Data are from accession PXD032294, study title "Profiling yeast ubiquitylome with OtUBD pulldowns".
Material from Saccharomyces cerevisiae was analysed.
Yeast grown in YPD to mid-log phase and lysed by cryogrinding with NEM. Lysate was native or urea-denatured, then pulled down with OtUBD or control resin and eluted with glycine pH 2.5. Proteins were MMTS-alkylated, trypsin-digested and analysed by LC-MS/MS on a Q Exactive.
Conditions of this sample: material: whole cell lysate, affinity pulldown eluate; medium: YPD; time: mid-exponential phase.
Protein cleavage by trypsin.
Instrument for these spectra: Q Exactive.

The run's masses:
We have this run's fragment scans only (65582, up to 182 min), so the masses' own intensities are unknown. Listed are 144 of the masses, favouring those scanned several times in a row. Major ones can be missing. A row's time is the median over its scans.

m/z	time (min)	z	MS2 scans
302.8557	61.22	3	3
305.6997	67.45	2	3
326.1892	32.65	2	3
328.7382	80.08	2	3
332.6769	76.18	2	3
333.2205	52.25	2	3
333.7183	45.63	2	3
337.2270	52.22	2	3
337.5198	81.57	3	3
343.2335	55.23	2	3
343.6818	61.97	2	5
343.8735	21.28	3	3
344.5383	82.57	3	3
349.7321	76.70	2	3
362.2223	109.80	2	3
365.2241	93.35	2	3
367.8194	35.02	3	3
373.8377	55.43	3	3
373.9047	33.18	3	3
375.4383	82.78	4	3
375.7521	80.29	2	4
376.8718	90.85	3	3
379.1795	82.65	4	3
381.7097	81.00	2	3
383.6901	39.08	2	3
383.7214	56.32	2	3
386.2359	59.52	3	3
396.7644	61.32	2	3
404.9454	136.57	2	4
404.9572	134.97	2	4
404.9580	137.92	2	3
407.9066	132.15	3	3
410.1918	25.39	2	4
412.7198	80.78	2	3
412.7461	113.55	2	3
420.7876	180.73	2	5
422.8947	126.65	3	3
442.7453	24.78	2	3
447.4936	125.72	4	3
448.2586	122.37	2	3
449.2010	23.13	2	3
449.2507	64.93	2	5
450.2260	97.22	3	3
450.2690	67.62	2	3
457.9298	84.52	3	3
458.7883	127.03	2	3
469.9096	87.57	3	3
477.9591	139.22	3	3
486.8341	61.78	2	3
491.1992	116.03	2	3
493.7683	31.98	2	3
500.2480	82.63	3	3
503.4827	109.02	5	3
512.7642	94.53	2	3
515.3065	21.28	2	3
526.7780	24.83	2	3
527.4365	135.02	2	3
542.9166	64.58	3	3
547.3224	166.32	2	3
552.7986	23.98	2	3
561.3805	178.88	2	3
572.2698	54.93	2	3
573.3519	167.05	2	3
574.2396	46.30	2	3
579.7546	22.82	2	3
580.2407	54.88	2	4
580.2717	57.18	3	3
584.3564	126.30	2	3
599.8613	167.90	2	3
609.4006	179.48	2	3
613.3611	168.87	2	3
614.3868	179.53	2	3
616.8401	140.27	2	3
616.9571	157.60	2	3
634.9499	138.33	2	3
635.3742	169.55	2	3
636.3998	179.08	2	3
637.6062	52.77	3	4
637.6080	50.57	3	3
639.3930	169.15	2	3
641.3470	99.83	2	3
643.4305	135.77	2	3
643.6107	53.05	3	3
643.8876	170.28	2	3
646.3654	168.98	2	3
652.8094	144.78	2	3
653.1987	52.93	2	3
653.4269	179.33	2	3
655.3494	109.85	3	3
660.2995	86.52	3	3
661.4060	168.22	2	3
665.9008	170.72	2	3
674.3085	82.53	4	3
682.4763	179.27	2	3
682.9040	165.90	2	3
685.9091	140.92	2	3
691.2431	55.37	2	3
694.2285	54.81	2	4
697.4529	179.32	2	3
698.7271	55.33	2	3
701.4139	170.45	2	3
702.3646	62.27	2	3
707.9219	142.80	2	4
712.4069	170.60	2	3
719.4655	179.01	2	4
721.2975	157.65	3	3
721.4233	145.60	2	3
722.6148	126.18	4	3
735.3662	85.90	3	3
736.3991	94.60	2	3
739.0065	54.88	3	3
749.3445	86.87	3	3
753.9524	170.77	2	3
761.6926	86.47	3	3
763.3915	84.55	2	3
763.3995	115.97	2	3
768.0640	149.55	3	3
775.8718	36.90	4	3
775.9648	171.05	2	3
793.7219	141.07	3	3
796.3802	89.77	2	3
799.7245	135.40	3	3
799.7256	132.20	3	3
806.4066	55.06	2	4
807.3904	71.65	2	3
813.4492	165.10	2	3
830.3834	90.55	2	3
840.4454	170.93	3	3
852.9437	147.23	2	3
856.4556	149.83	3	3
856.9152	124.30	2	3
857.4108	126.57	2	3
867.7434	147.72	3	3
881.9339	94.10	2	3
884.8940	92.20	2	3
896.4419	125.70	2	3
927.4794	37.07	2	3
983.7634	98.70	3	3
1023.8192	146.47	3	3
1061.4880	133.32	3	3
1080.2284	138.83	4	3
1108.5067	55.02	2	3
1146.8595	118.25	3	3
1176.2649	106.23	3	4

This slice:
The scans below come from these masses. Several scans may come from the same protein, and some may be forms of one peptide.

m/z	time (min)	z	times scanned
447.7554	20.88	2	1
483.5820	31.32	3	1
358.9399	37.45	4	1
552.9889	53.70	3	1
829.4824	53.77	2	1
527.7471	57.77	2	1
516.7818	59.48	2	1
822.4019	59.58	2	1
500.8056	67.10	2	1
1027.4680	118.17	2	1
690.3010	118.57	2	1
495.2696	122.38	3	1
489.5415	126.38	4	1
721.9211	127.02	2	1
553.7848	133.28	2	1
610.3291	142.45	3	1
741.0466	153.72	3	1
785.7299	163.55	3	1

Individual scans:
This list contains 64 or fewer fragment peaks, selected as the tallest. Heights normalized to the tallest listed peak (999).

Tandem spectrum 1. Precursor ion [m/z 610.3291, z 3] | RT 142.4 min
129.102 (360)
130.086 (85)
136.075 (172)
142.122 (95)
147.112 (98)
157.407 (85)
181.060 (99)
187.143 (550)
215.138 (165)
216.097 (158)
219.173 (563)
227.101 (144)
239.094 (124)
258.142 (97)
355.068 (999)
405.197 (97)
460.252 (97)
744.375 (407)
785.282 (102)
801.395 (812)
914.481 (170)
Interpretation: LTSWIVSQIGPEIEEK
Conf.: 90%
Annotation: y7 = 801.40; a2 = 187.14; y6 = 744.38; y1-H2O = 129.10; y8 = 914.48; b2 = 215.14; int. SQ = 216.10; int. PE = 227.10; y1 = 147.11; y2-H2O = 258.14; y3 = 405.20; y1-NH3 = 130.09

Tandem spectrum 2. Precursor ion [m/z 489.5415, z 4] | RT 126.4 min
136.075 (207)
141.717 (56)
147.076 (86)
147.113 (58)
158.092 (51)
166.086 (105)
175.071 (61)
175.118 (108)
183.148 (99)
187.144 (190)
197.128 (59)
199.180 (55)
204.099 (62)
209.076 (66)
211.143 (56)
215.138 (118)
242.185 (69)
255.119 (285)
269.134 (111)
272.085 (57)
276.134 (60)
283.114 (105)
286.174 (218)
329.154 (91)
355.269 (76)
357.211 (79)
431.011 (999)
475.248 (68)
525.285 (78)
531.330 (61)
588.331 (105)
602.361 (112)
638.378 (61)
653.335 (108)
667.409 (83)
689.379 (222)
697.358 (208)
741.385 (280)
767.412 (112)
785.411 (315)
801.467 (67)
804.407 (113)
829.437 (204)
Interpretation: LKIPSQLIFNAQALKDR
Conf.: 90%
Annotation: y5 = 602.36; y1 = 175.12; y10^2+ = 588.33; b6 = 667.41; b3 = 355.27; b2 = 242.19; y7 = 801.47; y4 = 531.33; y1-NH3 = 158.09

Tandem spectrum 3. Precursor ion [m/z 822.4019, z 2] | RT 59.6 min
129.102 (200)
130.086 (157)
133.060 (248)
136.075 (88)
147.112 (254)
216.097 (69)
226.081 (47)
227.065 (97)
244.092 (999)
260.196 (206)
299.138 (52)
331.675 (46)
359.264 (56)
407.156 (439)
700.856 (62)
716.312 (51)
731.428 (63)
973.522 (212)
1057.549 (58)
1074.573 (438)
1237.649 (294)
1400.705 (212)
Interpretation: DQYYTNQKEDVLK
Conf.: 99%
Annotation: b2 = 244.09; b3 = 407.16; y9 = 1074.57; y10 = 1237.65; y1 = 147.11; y11 = 1400.71; y8 = 973.52; y2 = 260.20; y1-H2O = 129.10; y1-NH3 = 130.09; b2-NH3 = 227.07; immonium Y = 136.08; a2 = 216.10; y6 = 731.43; y11^2+ = 700.86; y9-NH3 = 1057.55; y3 = 359.26; b2-H2O = 226.08

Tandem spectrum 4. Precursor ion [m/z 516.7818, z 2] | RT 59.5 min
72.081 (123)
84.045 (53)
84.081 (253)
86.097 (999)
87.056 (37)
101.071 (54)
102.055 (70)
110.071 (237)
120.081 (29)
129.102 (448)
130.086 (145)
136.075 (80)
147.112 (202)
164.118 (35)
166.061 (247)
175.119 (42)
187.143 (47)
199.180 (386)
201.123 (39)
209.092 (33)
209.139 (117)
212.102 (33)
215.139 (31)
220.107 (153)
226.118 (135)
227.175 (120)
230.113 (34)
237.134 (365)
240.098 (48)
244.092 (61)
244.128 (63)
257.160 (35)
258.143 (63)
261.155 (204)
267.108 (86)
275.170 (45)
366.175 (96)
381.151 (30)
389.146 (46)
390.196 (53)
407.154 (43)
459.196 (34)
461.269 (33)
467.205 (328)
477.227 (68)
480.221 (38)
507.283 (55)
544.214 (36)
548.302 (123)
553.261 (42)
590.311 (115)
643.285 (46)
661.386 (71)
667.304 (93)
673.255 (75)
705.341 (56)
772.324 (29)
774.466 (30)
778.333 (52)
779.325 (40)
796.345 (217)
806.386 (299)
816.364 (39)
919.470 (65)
Interpretation: ILTDLSNEK
Conf.: 98%
Annotation: immonium L/I = 86.10; y1-H2O = 129.10; a2 = 199.18; y7 = 806.39; immonium K-NH3 = 84.08; y1 = 147.11; y1-NH3 = 130.09; b2 = 227.18; y5 = 590.31; immonium E = 102.06; y4 = 477.23; y8 = 919.47; y2-H2O = 258.14; y6 = 705.34; y3 = 390.20; immonium E-H2O = 84.05; immonium N = 87.06; y4-H2O^2+ = 230.11

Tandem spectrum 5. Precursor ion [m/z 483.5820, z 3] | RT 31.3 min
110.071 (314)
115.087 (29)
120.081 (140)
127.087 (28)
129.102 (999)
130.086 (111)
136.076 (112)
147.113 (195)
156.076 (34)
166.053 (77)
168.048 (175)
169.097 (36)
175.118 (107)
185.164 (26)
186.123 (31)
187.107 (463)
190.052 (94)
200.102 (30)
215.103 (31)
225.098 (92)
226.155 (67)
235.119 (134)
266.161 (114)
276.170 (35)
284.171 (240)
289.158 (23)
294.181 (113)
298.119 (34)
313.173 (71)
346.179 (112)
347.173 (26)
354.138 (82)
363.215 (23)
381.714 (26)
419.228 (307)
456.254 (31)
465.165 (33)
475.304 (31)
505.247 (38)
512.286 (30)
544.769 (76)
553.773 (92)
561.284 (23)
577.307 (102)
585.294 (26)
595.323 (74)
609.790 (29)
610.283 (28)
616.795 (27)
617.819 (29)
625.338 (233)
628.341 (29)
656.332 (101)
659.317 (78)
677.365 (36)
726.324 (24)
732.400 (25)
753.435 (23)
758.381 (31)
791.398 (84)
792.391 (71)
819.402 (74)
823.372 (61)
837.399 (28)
Interpretation: DVKPHNVM[Oxidation]IDHK
Conf.: 99%
Annotation: y1-H2O = 129.10; a2 = 187.11; immonium H = 110.07; y2 = 284.17; y1 = 147.11; y2-H2O = 266.16; b6^2+ = 346.18; y1-NH3 = 130.09; b5 = 577.31; y9^2+ = 553.77; y5 = 659.32; y9-H2O^2+ = 544.77; y5-CH4SO = 595.32; y8^2+ = 505.25; b2 = 215.10; y6 = 758.38; y3^2+ = 200.10; y4 = 512.29; y10^2+ = 617.82; int. KPH = 363.22; b5^2+ = 289.16

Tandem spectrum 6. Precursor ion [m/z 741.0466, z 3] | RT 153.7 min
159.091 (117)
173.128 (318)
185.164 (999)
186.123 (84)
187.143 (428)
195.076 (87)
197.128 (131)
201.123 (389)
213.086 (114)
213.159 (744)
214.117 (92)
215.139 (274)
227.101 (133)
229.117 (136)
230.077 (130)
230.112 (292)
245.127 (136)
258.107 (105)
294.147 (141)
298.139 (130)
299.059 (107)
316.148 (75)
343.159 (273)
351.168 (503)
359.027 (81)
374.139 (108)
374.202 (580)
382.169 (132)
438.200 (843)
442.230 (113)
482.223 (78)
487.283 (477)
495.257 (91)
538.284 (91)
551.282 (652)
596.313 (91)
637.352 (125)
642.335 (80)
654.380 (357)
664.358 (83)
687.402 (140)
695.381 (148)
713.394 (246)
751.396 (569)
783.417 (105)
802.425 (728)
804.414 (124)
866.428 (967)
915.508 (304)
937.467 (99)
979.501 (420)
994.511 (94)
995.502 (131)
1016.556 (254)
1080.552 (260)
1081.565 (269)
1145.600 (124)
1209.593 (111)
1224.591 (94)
Interpretation: LVLDNVETQETIDSLISGM[Oxidation]K
Conf.: 99%
Annotation: a2 = 185.16; y8 = 866.43; y4 = 438.20; b2 = 213.16; y8-CH4SO = 802.43; y5 = 551.28; y4-CH4SO = 374.20; y7 = 751.40; y3 = 351.17; y5-CH4SO = 487.28; int. TI-CO = 187.14; y9 = 979.50; int. SL = 201.12; b6 = 654.38; int. SL-CO = 173.13; y9-CH4SO = 915.51; int. TQ = 230.11; int. TI = 215.14; int. LDN = 343.16; y10 iso1 = 1081.57; y10 = 1080.55; y10-CH4SO = 1016.56; y2 = 294.15; y7-CH4SO = 687.40; int. LD = 229.12; int. TI-H2O = 197.13; b9-NH3 = 995.50; int. DN = 230.08; int. IDS-H2O = 298.14; b6-NH3 = 637.35; y11-CH4SO = 1145.60; int. VLDN = 442.23; y11 = 1209.59; int. QE = 258.11; b7 = 783.42; b11-H2O = 1224.59; b9-H2O = 994.51; int. NV = 214.12; b5-NH3 = 538.28; int. NV-CO = 186.12; y6 = 664.36; int. IDS = 316.15

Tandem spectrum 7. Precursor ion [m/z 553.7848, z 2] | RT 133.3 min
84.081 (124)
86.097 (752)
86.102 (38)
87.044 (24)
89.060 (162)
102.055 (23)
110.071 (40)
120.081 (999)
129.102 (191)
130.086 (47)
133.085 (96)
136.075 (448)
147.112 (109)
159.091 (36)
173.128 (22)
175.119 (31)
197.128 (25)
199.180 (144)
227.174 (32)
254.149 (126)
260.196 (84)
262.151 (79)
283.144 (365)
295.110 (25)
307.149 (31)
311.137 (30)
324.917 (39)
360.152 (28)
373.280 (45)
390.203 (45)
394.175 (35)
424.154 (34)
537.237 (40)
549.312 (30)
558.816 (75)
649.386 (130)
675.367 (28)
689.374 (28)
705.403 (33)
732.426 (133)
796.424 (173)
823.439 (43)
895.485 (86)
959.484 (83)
Interpretation: FYM[Oxidation]FELLK
Conf.: 99%
Annotation: immonium F = 120.08; immonium L/I = 86.10; immonium Y = 136.08; a2 = 283.14; y1-H2O = 129.10; y6 = 796.42; int. LL-CO = 199.18; y6-CH4SO = 732.43; y5 = 649.39; immonium K-NH3 = 84.08; y1 = 147.11; y7-CH4SO = 895.49; y2 = 260.20; y7 = 959.48; y1-NH3 = 130.09; y6-NH3^2+ = 390.20; y3 = 373.28; int. M[Oxidation]FEL = 537.24; b3-CH4SO = 394.18; int. M[Oxidation]FE = 424.15; int. LL = 227.17; b2 = 311.14; int. M[Oxidation]F = 295.11; immonium E = 102.06

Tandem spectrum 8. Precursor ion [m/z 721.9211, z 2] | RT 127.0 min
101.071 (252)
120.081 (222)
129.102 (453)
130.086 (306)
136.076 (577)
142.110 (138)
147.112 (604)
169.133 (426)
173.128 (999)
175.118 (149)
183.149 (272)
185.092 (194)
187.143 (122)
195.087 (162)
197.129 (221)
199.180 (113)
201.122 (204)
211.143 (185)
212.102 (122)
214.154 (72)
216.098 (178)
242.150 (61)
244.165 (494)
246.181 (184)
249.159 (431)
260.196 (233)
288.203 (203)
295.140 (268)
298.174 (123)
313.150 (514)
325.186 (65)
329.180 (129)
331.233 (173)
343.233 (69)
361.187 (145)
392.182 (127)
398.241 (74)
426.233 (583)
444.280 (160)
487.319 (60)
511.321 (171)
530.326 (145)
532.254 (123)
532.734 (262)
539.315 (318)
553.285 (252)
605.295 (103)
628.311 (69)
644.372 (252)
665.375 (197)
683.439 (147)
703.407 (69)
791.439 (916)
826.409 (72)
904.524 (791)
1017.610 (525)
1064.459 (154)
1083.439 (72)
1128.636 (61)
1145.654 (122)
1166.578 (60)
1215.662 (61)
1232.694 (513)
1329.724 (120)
Interpretation: IPSQLIFNAQALK
Conf.: 99%
Annotation: y7 = 791.44; y8 = 904.52; y1 = 147.11; b4 = 426.23; y9 = 1017.61; int. PSQ = 313.15; y11 = 1232.69; y1-H2O = 129.10; b5 = 539.32; y1-NH3 = 130.09; a2 = 183.15; int. PSQ-H2O = 295.14; immonium Q = 101.07; y6 = 644.37; y2 = 260.20; immonium F = 120.08; y12^2+ = 665.38; int. PS = 185.09; b2 = 211.14; int. SQ = 216.10; y3 = 331.23; a5 = 511.32; y5 = 530.33; int. SQL = 329.18; b3 = 298.17; y10 = 1145.65; a4 = 398.24; int. QL-CO = 214.15; int. QL = 242.15; y11-NH3 = 1215.66; y10-NH3 = 1128.64

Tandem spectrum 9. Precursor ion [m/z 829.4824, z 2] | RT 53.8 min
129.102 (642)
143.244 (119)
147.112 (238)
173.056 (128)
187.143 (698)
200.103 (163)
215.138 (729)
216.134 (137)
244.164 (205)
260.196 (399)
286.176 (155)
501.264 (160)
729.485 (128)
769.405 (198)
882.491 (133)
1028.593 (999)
Interpretation: TLAQSKPSDKEVILK as its M+1 isotope
Conf.: 99%
Annotation: y9 = 1028.59; b2 = 215.14; a2 = 187.14; y1-H2O = 129.10; y2 = 260.20; y1 = 147.11; int. AQ = 200.10; b5 = 501.26; b3 = 286.18; int. SK = 216.13; y6 = 729.49

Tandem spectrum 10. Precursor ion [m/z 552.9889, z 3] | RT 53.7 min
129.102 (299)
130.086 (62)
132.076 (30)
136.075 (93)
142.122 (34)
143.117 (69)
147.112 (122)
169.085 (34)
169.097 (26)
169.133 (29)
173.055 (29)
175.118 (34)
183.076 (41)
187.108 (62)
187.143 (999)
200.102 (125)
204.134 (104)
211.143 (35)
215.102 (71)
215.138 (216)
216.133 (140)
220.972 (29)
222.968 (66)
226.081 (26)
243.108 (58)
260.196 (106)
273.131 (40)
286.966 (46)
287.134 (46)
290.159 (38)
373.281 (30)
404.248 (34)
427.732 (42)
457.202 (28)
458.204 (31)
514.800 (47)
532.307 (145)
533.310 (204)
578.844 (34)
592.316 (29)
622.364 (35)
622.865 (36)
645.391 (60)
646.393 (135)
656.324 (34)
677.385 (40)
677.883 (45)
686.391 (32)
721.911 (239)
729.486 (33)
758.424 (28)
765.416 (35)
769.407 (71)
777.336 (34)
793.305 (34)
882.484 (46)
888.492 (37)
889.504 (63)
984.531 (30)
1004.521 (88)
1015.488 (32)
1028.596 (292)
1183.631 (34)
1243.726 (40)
Interpretation: TLAQSKPSDKEVILK
Conf.: 99%
Annotation: y3^2+ = 187.14; y1-H2O = 129.10; y9 = 1028.60; y13^2+ = 721.91; b2 = 215.14; int. SK = 216.13; int. AQ = 200.10; y1 = 147.11; y2 = 260.20; y1-NH3 = 130.09; y9^2+ = 514.80; int. AQS = 287.13; y12-NH3^2+ = 677.88; y12-H2O^2+ = 677.39; y11 = 1243.73; y11^2+ iso1 = 622.87; y11^2+ = 622.36; int. PSDKEV = 656.32; y10^2+ = 578.84; y6 = 729.49; y12^2+ = 686.39; y3 = 373.28

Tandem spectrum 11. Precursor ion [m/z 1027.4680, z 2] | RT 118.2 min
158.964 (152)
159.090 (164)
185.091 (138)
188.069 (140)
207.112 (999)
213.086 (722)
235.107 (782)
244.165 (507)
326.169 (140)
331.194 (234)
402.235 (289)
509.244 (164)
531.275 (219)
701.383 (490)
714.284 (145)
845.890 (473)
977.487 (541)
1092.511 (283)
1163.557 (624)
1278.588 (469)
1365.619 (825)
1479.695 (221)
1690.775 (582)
Interpretation: AYEPDLSDADFEGIEASPK
Conf.: 99%
Annotation: a2 = 207.11; y13 = 1365.62; b2 = 235.11; int. PD = 213.09; y11 = 1163.56; y16 = 1690.78; y9 = 977.49; y2 = 244.17; y7 = 701.38; y16^2+ = 845.89; y12 = 1278.59; y4 = 402.24; y10 = 1092.51; y3 = 331.19; y5 = 531.28; int. PDL = 326.17; int. SP = 185.09

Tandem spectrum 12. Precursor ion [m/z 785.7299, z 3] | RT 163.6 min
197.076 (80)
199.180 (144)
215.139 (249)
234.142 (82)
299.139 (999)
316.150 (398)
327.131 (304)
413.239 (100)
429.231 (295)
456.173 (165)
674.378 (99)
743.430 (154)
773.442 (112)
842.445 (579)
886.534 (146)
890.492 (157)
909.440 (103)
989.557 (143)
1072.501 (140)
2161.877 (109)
Interpretation: unknown

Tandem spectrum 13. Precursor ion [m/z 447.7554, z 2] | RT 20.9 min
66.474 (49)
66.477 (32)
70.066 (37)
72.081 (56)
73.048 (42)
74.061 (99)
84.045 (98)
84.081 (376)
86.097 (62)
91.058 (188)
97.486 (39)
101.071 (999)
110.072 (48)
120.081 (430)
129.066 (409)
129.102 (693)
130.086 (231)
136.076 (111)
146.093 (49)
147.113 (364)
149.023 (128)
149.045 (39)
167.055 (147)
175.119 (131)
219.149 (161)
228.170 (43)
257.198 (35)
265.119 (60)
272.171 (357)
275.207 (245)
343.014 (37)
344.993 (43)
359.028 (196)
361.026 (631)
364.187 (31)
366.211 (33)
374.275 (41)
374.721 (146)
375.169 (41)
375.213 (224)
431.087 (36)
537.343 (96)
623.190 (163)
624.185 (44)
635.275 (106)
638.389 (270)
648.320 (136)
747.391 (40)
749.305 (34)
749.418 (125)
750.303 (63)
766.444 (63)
Interpretation: GAQTYVKK
Conf.: 99%
Annotation: a2 = 101.07; y1-H2O = 129.10; b2 = 129.07; immonium K-NH3 = 84.08; y1 = 147.11; y5 = 638.39; y2 = 275.21; y1-NH3 = 130.09; y6-NH3^2+ = 375.21; y6-H2O^2+ = 374.72; y6-NH3 = 749.42; immonium Y = 136.08; immonium T = 74.06; immonium Q-NH3 = 84.05; y4 = 537.34; y6 = 766.44; int. TY = 265.12; immonium V = 72.08; int. VK = 228.17; y3 = 374.28; y2-H2O = 257.20; int. TYV = 364.19

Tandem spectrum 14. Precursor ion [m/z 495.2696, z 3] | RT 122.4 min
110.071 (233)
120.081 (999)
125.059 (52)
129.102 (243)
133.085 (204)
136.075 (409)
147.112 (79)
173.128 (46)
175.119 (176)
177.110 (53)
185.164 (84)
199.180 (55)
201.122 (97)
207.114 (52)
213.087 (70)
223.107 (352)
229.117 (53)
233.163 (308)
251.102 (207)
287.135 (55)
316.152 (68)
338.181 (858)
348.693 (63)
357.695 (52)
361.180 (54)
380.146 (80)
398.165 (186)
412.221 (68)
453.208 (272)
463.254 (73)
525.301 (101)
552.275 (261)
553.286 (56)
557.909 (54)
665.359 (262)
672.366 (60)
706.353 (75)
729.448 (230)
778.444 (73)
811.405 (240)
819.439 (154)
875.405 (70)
Interpretation: FFKGPELLVDYR
Conf.: 99%
Annotation: immonium F = 120.08; y2 = 338.18; immonium Y = 136.08; y3 = 453.21; y5 = 665.36; y4 = 552.28; y1 = 175.12; b7 = 819.44; b6 = 706.35; y6 = 778.44

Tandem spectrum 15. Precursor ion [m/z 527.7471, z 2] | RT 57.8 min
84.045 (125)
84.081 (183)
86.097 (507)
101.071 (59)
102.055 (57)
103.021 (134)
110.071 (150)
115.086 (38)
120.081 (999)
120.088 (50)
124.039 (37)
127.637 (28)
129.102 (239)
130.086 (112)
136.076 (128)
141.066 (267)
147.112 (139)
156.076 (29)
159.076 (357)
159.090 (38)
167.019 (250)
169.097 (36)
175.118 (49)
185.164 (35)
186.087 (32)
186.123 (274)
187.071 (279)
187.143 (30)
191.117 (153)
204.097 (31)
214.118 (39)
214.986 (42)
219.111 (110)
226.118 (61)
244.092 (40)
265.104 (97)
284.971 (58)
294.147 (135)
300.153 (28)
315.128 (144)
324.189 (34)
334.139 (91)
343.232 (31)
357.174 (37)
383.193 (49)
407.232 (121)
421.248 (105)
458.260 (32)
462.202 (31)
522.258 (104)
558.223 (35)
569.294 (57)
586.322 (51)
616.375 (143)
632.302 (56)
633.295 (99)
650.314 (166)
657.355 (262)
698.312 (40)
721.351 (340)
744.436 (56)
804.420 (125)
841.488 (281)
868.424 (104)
Interpretation: GEFAQDLM[Oxidation]K
Conf.: 99%
Annotation: immonium F = 120.08; immonium L/I = 86.10; a2 = 159.08; y6 = 721.35; b2 = 187.07; y6-CH4SO = 657.36; y1-H2O = 129.10; immonium K-NH3 = 84.08; y5 = 650.31; int. FA-CO = 191.12; int. AQD = 315.13; y1 = 147.11; y2 = 294.15; immonium E-H2O = 84.05; y7-CH4SO = 804.42; y3 = 407.23; y1-NH3 = 130.09; int. FA = 219.11; y7 = 868.42; y4 = 522.26; y5-NH3 = 633.30; b3 = 334.14; immonium Q = 101.07; immonium E = 102.06; y5-H2O = 632.30; y5-CH4SO = 586.32; int. QD = 244.09; int. QDL = 357.17; y4-CH4SO = 458.26; y3-CH4SO = 343.23

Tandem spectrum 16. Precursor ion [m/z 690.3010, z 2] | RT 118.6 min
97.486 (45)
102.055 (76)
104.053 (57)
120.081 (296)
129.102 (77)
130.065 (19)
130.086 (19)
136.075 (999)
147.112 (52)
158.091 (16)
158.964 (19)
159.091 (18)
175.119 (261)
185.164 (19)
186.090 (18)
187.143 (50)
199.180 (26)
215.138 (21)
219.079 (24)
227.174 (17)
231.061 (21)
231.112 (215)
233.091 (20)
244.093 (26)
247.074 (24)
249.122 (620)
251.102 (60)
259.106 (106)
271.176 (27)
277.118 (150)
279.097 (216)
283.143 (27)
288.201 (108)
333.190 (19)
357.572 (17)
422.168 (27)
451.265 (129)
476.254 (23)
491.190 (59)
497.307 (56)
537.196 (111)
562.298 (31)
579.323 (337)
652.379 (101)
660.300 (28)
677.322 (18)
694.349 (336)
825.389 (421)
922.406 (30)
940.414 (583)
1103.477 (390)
Interpretation: EFYDMDQYIR
Conf.: 99%
Annotation: immonium Y = 136.08; a2 = 249.12; y7 = 940.41; y6 = 825.39; y8 = 1103.48; y4 = 579.32; y5 = 694.35; immonium F = 120.08; y1 = 175.12; int. YD = 279.10; b2 = 277.12; y3 = 451.27; b4-H2O = 537.20; y2 = 288.20; b2-H2O = 259.11; a1 = 102.06; int. YD-CO = 251.10; immonium M = 104.05; y4-NH3 = 562.30; y7-H2O = 922.41; b3-H2O = 422.17; y2-NH3 = 271.18; int. DQ = 244.09; int. DM-CO = 219.08; int. DM = 247.07; y5-NH3 = 677.32; y1-NH3 = 158.09

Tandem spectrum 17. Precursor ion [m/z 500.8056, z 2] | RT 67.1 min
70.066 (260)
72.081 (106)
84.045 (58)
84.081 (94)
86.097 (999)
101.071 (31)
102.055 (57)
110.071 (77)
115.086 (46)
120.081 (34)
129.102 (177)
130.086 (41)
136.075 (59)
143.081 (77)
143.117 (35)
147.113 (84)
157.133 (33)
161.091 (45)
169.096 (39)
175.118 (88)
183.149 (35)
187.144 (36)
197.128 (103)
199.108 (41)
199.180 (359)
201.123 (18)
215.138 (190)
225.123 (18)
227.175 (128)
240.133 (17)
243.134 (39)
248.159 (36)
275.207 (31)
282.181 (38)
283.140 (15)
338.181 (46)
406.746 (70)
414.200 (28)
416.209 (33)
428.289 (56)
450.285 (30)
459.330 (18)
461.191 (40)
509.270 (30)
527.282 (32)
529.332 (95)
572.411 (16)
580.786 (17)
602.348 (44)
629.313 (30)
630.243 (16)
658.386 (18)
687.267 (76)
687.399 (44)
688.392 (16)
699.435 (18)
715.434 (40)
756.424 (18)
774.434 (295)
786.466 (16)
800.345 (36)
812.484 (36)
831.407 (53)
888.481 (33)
Interpretation: LLSGTPAITK
Conf.: 99%
Annotation: immonium L/I = 86.10; a2 = 199.18; y8 = 774.43; immonium P = 70.07; int. IT = 215.14; y1-H2O = 129.10; b2 = 227.18; int. IT-H2O = 197.13; y5 = 529.33; immonium K-NH3 = 84.08; y1 = 147.11; y7 = 687.40; y1-NH3 = 130.09; int. TP = 199.11; int. PA = 169.10; int. PAI = 282.18; y2 = 248.16; int. IT-CO = 187.14; y8-H2O = 756.42; int. LS = 201.12

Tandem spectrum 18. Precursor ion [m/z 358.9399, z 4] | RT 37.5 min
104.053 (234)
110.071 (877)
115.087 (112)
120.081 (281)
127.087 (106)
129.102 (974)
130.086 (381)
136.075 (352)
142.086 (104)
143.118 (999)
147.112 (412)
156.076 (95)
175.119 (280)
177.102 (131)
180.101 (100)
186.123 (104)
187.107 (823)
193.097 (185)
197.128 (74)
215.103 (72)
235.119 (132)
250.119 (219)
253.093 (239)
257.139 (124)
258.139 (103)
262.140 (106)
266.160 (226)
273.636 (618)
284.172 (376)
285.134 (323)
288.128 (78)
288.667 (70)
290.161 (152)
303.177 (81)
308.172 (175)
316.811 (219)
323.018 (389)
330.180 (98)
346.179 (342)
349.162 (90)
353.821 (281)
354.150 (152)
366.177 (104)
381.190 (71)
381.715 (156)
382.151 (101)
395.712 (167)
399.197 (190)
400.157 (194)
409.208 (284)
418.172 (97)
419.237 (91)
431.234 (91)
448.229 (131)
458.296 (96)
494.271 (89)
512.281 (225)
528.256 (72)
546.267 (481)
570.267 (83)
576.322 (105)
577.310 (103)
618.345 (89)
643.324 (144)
Relative to scan 5, the neutral mass is about 15.99 Da lighter. Shared peaks include scan 5's b2, b5, b6^2+, y1, y2 and y4. Moved by the same mass: scan 5's y5 to 643.32.
Interpretation: DVKPHNVMIDHK
Conf.: 99%
Annotation: y1-H2O = 129.10; immonium H = 110.07; a2 = 187.11; y1 = 147.11; y1-NH3 = 130.09; y2 = 284.17; b6^2+ = 346.18; immonium M = 104.05; y2-H2O = 266.16; y4 = 512.28; y3 = 399.20; b7^2+ = 395.71; y5 = 643.32; int. PHNV = 448.23; int. IDH = 366.18; b5 = 577.31; y11^4+ = 330.18; int. PHN = 349.16; y4-H2O = 494.27; b2 = 215.10; y3-H2O = 381.19

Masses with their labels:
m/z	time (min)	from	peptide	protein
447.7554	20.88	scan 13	GAQTYVKK	TMA19
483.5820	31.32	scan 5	DVKPHNVM[Oxidation]IDHK	CKA1
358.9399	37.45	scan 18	DVKPHNVMIDHK	CKA1
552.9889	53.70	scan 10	TLAQSKPSDKEVILK	NUP145
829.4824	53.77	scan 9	TLAQSKPSDKEVILK as its M+1 isotope	NUP145
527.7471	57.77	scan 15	GEFAQDLM[Oxidation]K	NUP145
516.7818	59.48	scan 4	ILTDLSNEK	CKA1
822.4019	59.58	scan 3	DQYYTNQKEDVLK	CKA1
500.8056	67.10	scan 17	LLSGTPAITK	NUP145
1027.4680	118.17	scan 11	AYEPDLSDADFEGIEASPK	NUP145
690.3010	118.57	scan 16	EFYDMDQYIR	CKA1
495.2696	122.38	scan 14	FFKGPELLVDYR	CKA1
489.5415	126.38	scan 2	LKIPSQLIFNAQALKDR	NUP145
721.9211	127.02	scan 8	IPSQLIFNAQALK	NUP145
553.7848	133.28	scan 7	FYM[Oxidation]FELLK	CKA1
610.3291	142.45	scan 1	LTSWIVSQIGPEIEEK	NUP145
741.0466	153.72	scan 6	LVLDNVETQETIDSLISGM[Oxidation]K	NUP145
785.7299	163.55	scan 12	unassigned	-

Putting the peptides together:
- Scans 1, 2, 6, 8, 9, 10, 11, 15 and 17: 8 peptides of Nucleoporin NUP145 (NUP145, P49687). These scans cover residues 385-394, 639-653, 673-691, 874-889, 1136-1152, 1228-1247 and 1304-1312 of its 1317 residues.
- Scans 3, 4, 5, 7, 14, 16 and 18: 6 peptides of Casein kinase II subunit alpha (CKA1, P15790). These scans cover residues 85-93, 104-116, 174-181, 195-206, 235-246 and 307-316 of its 372 residues.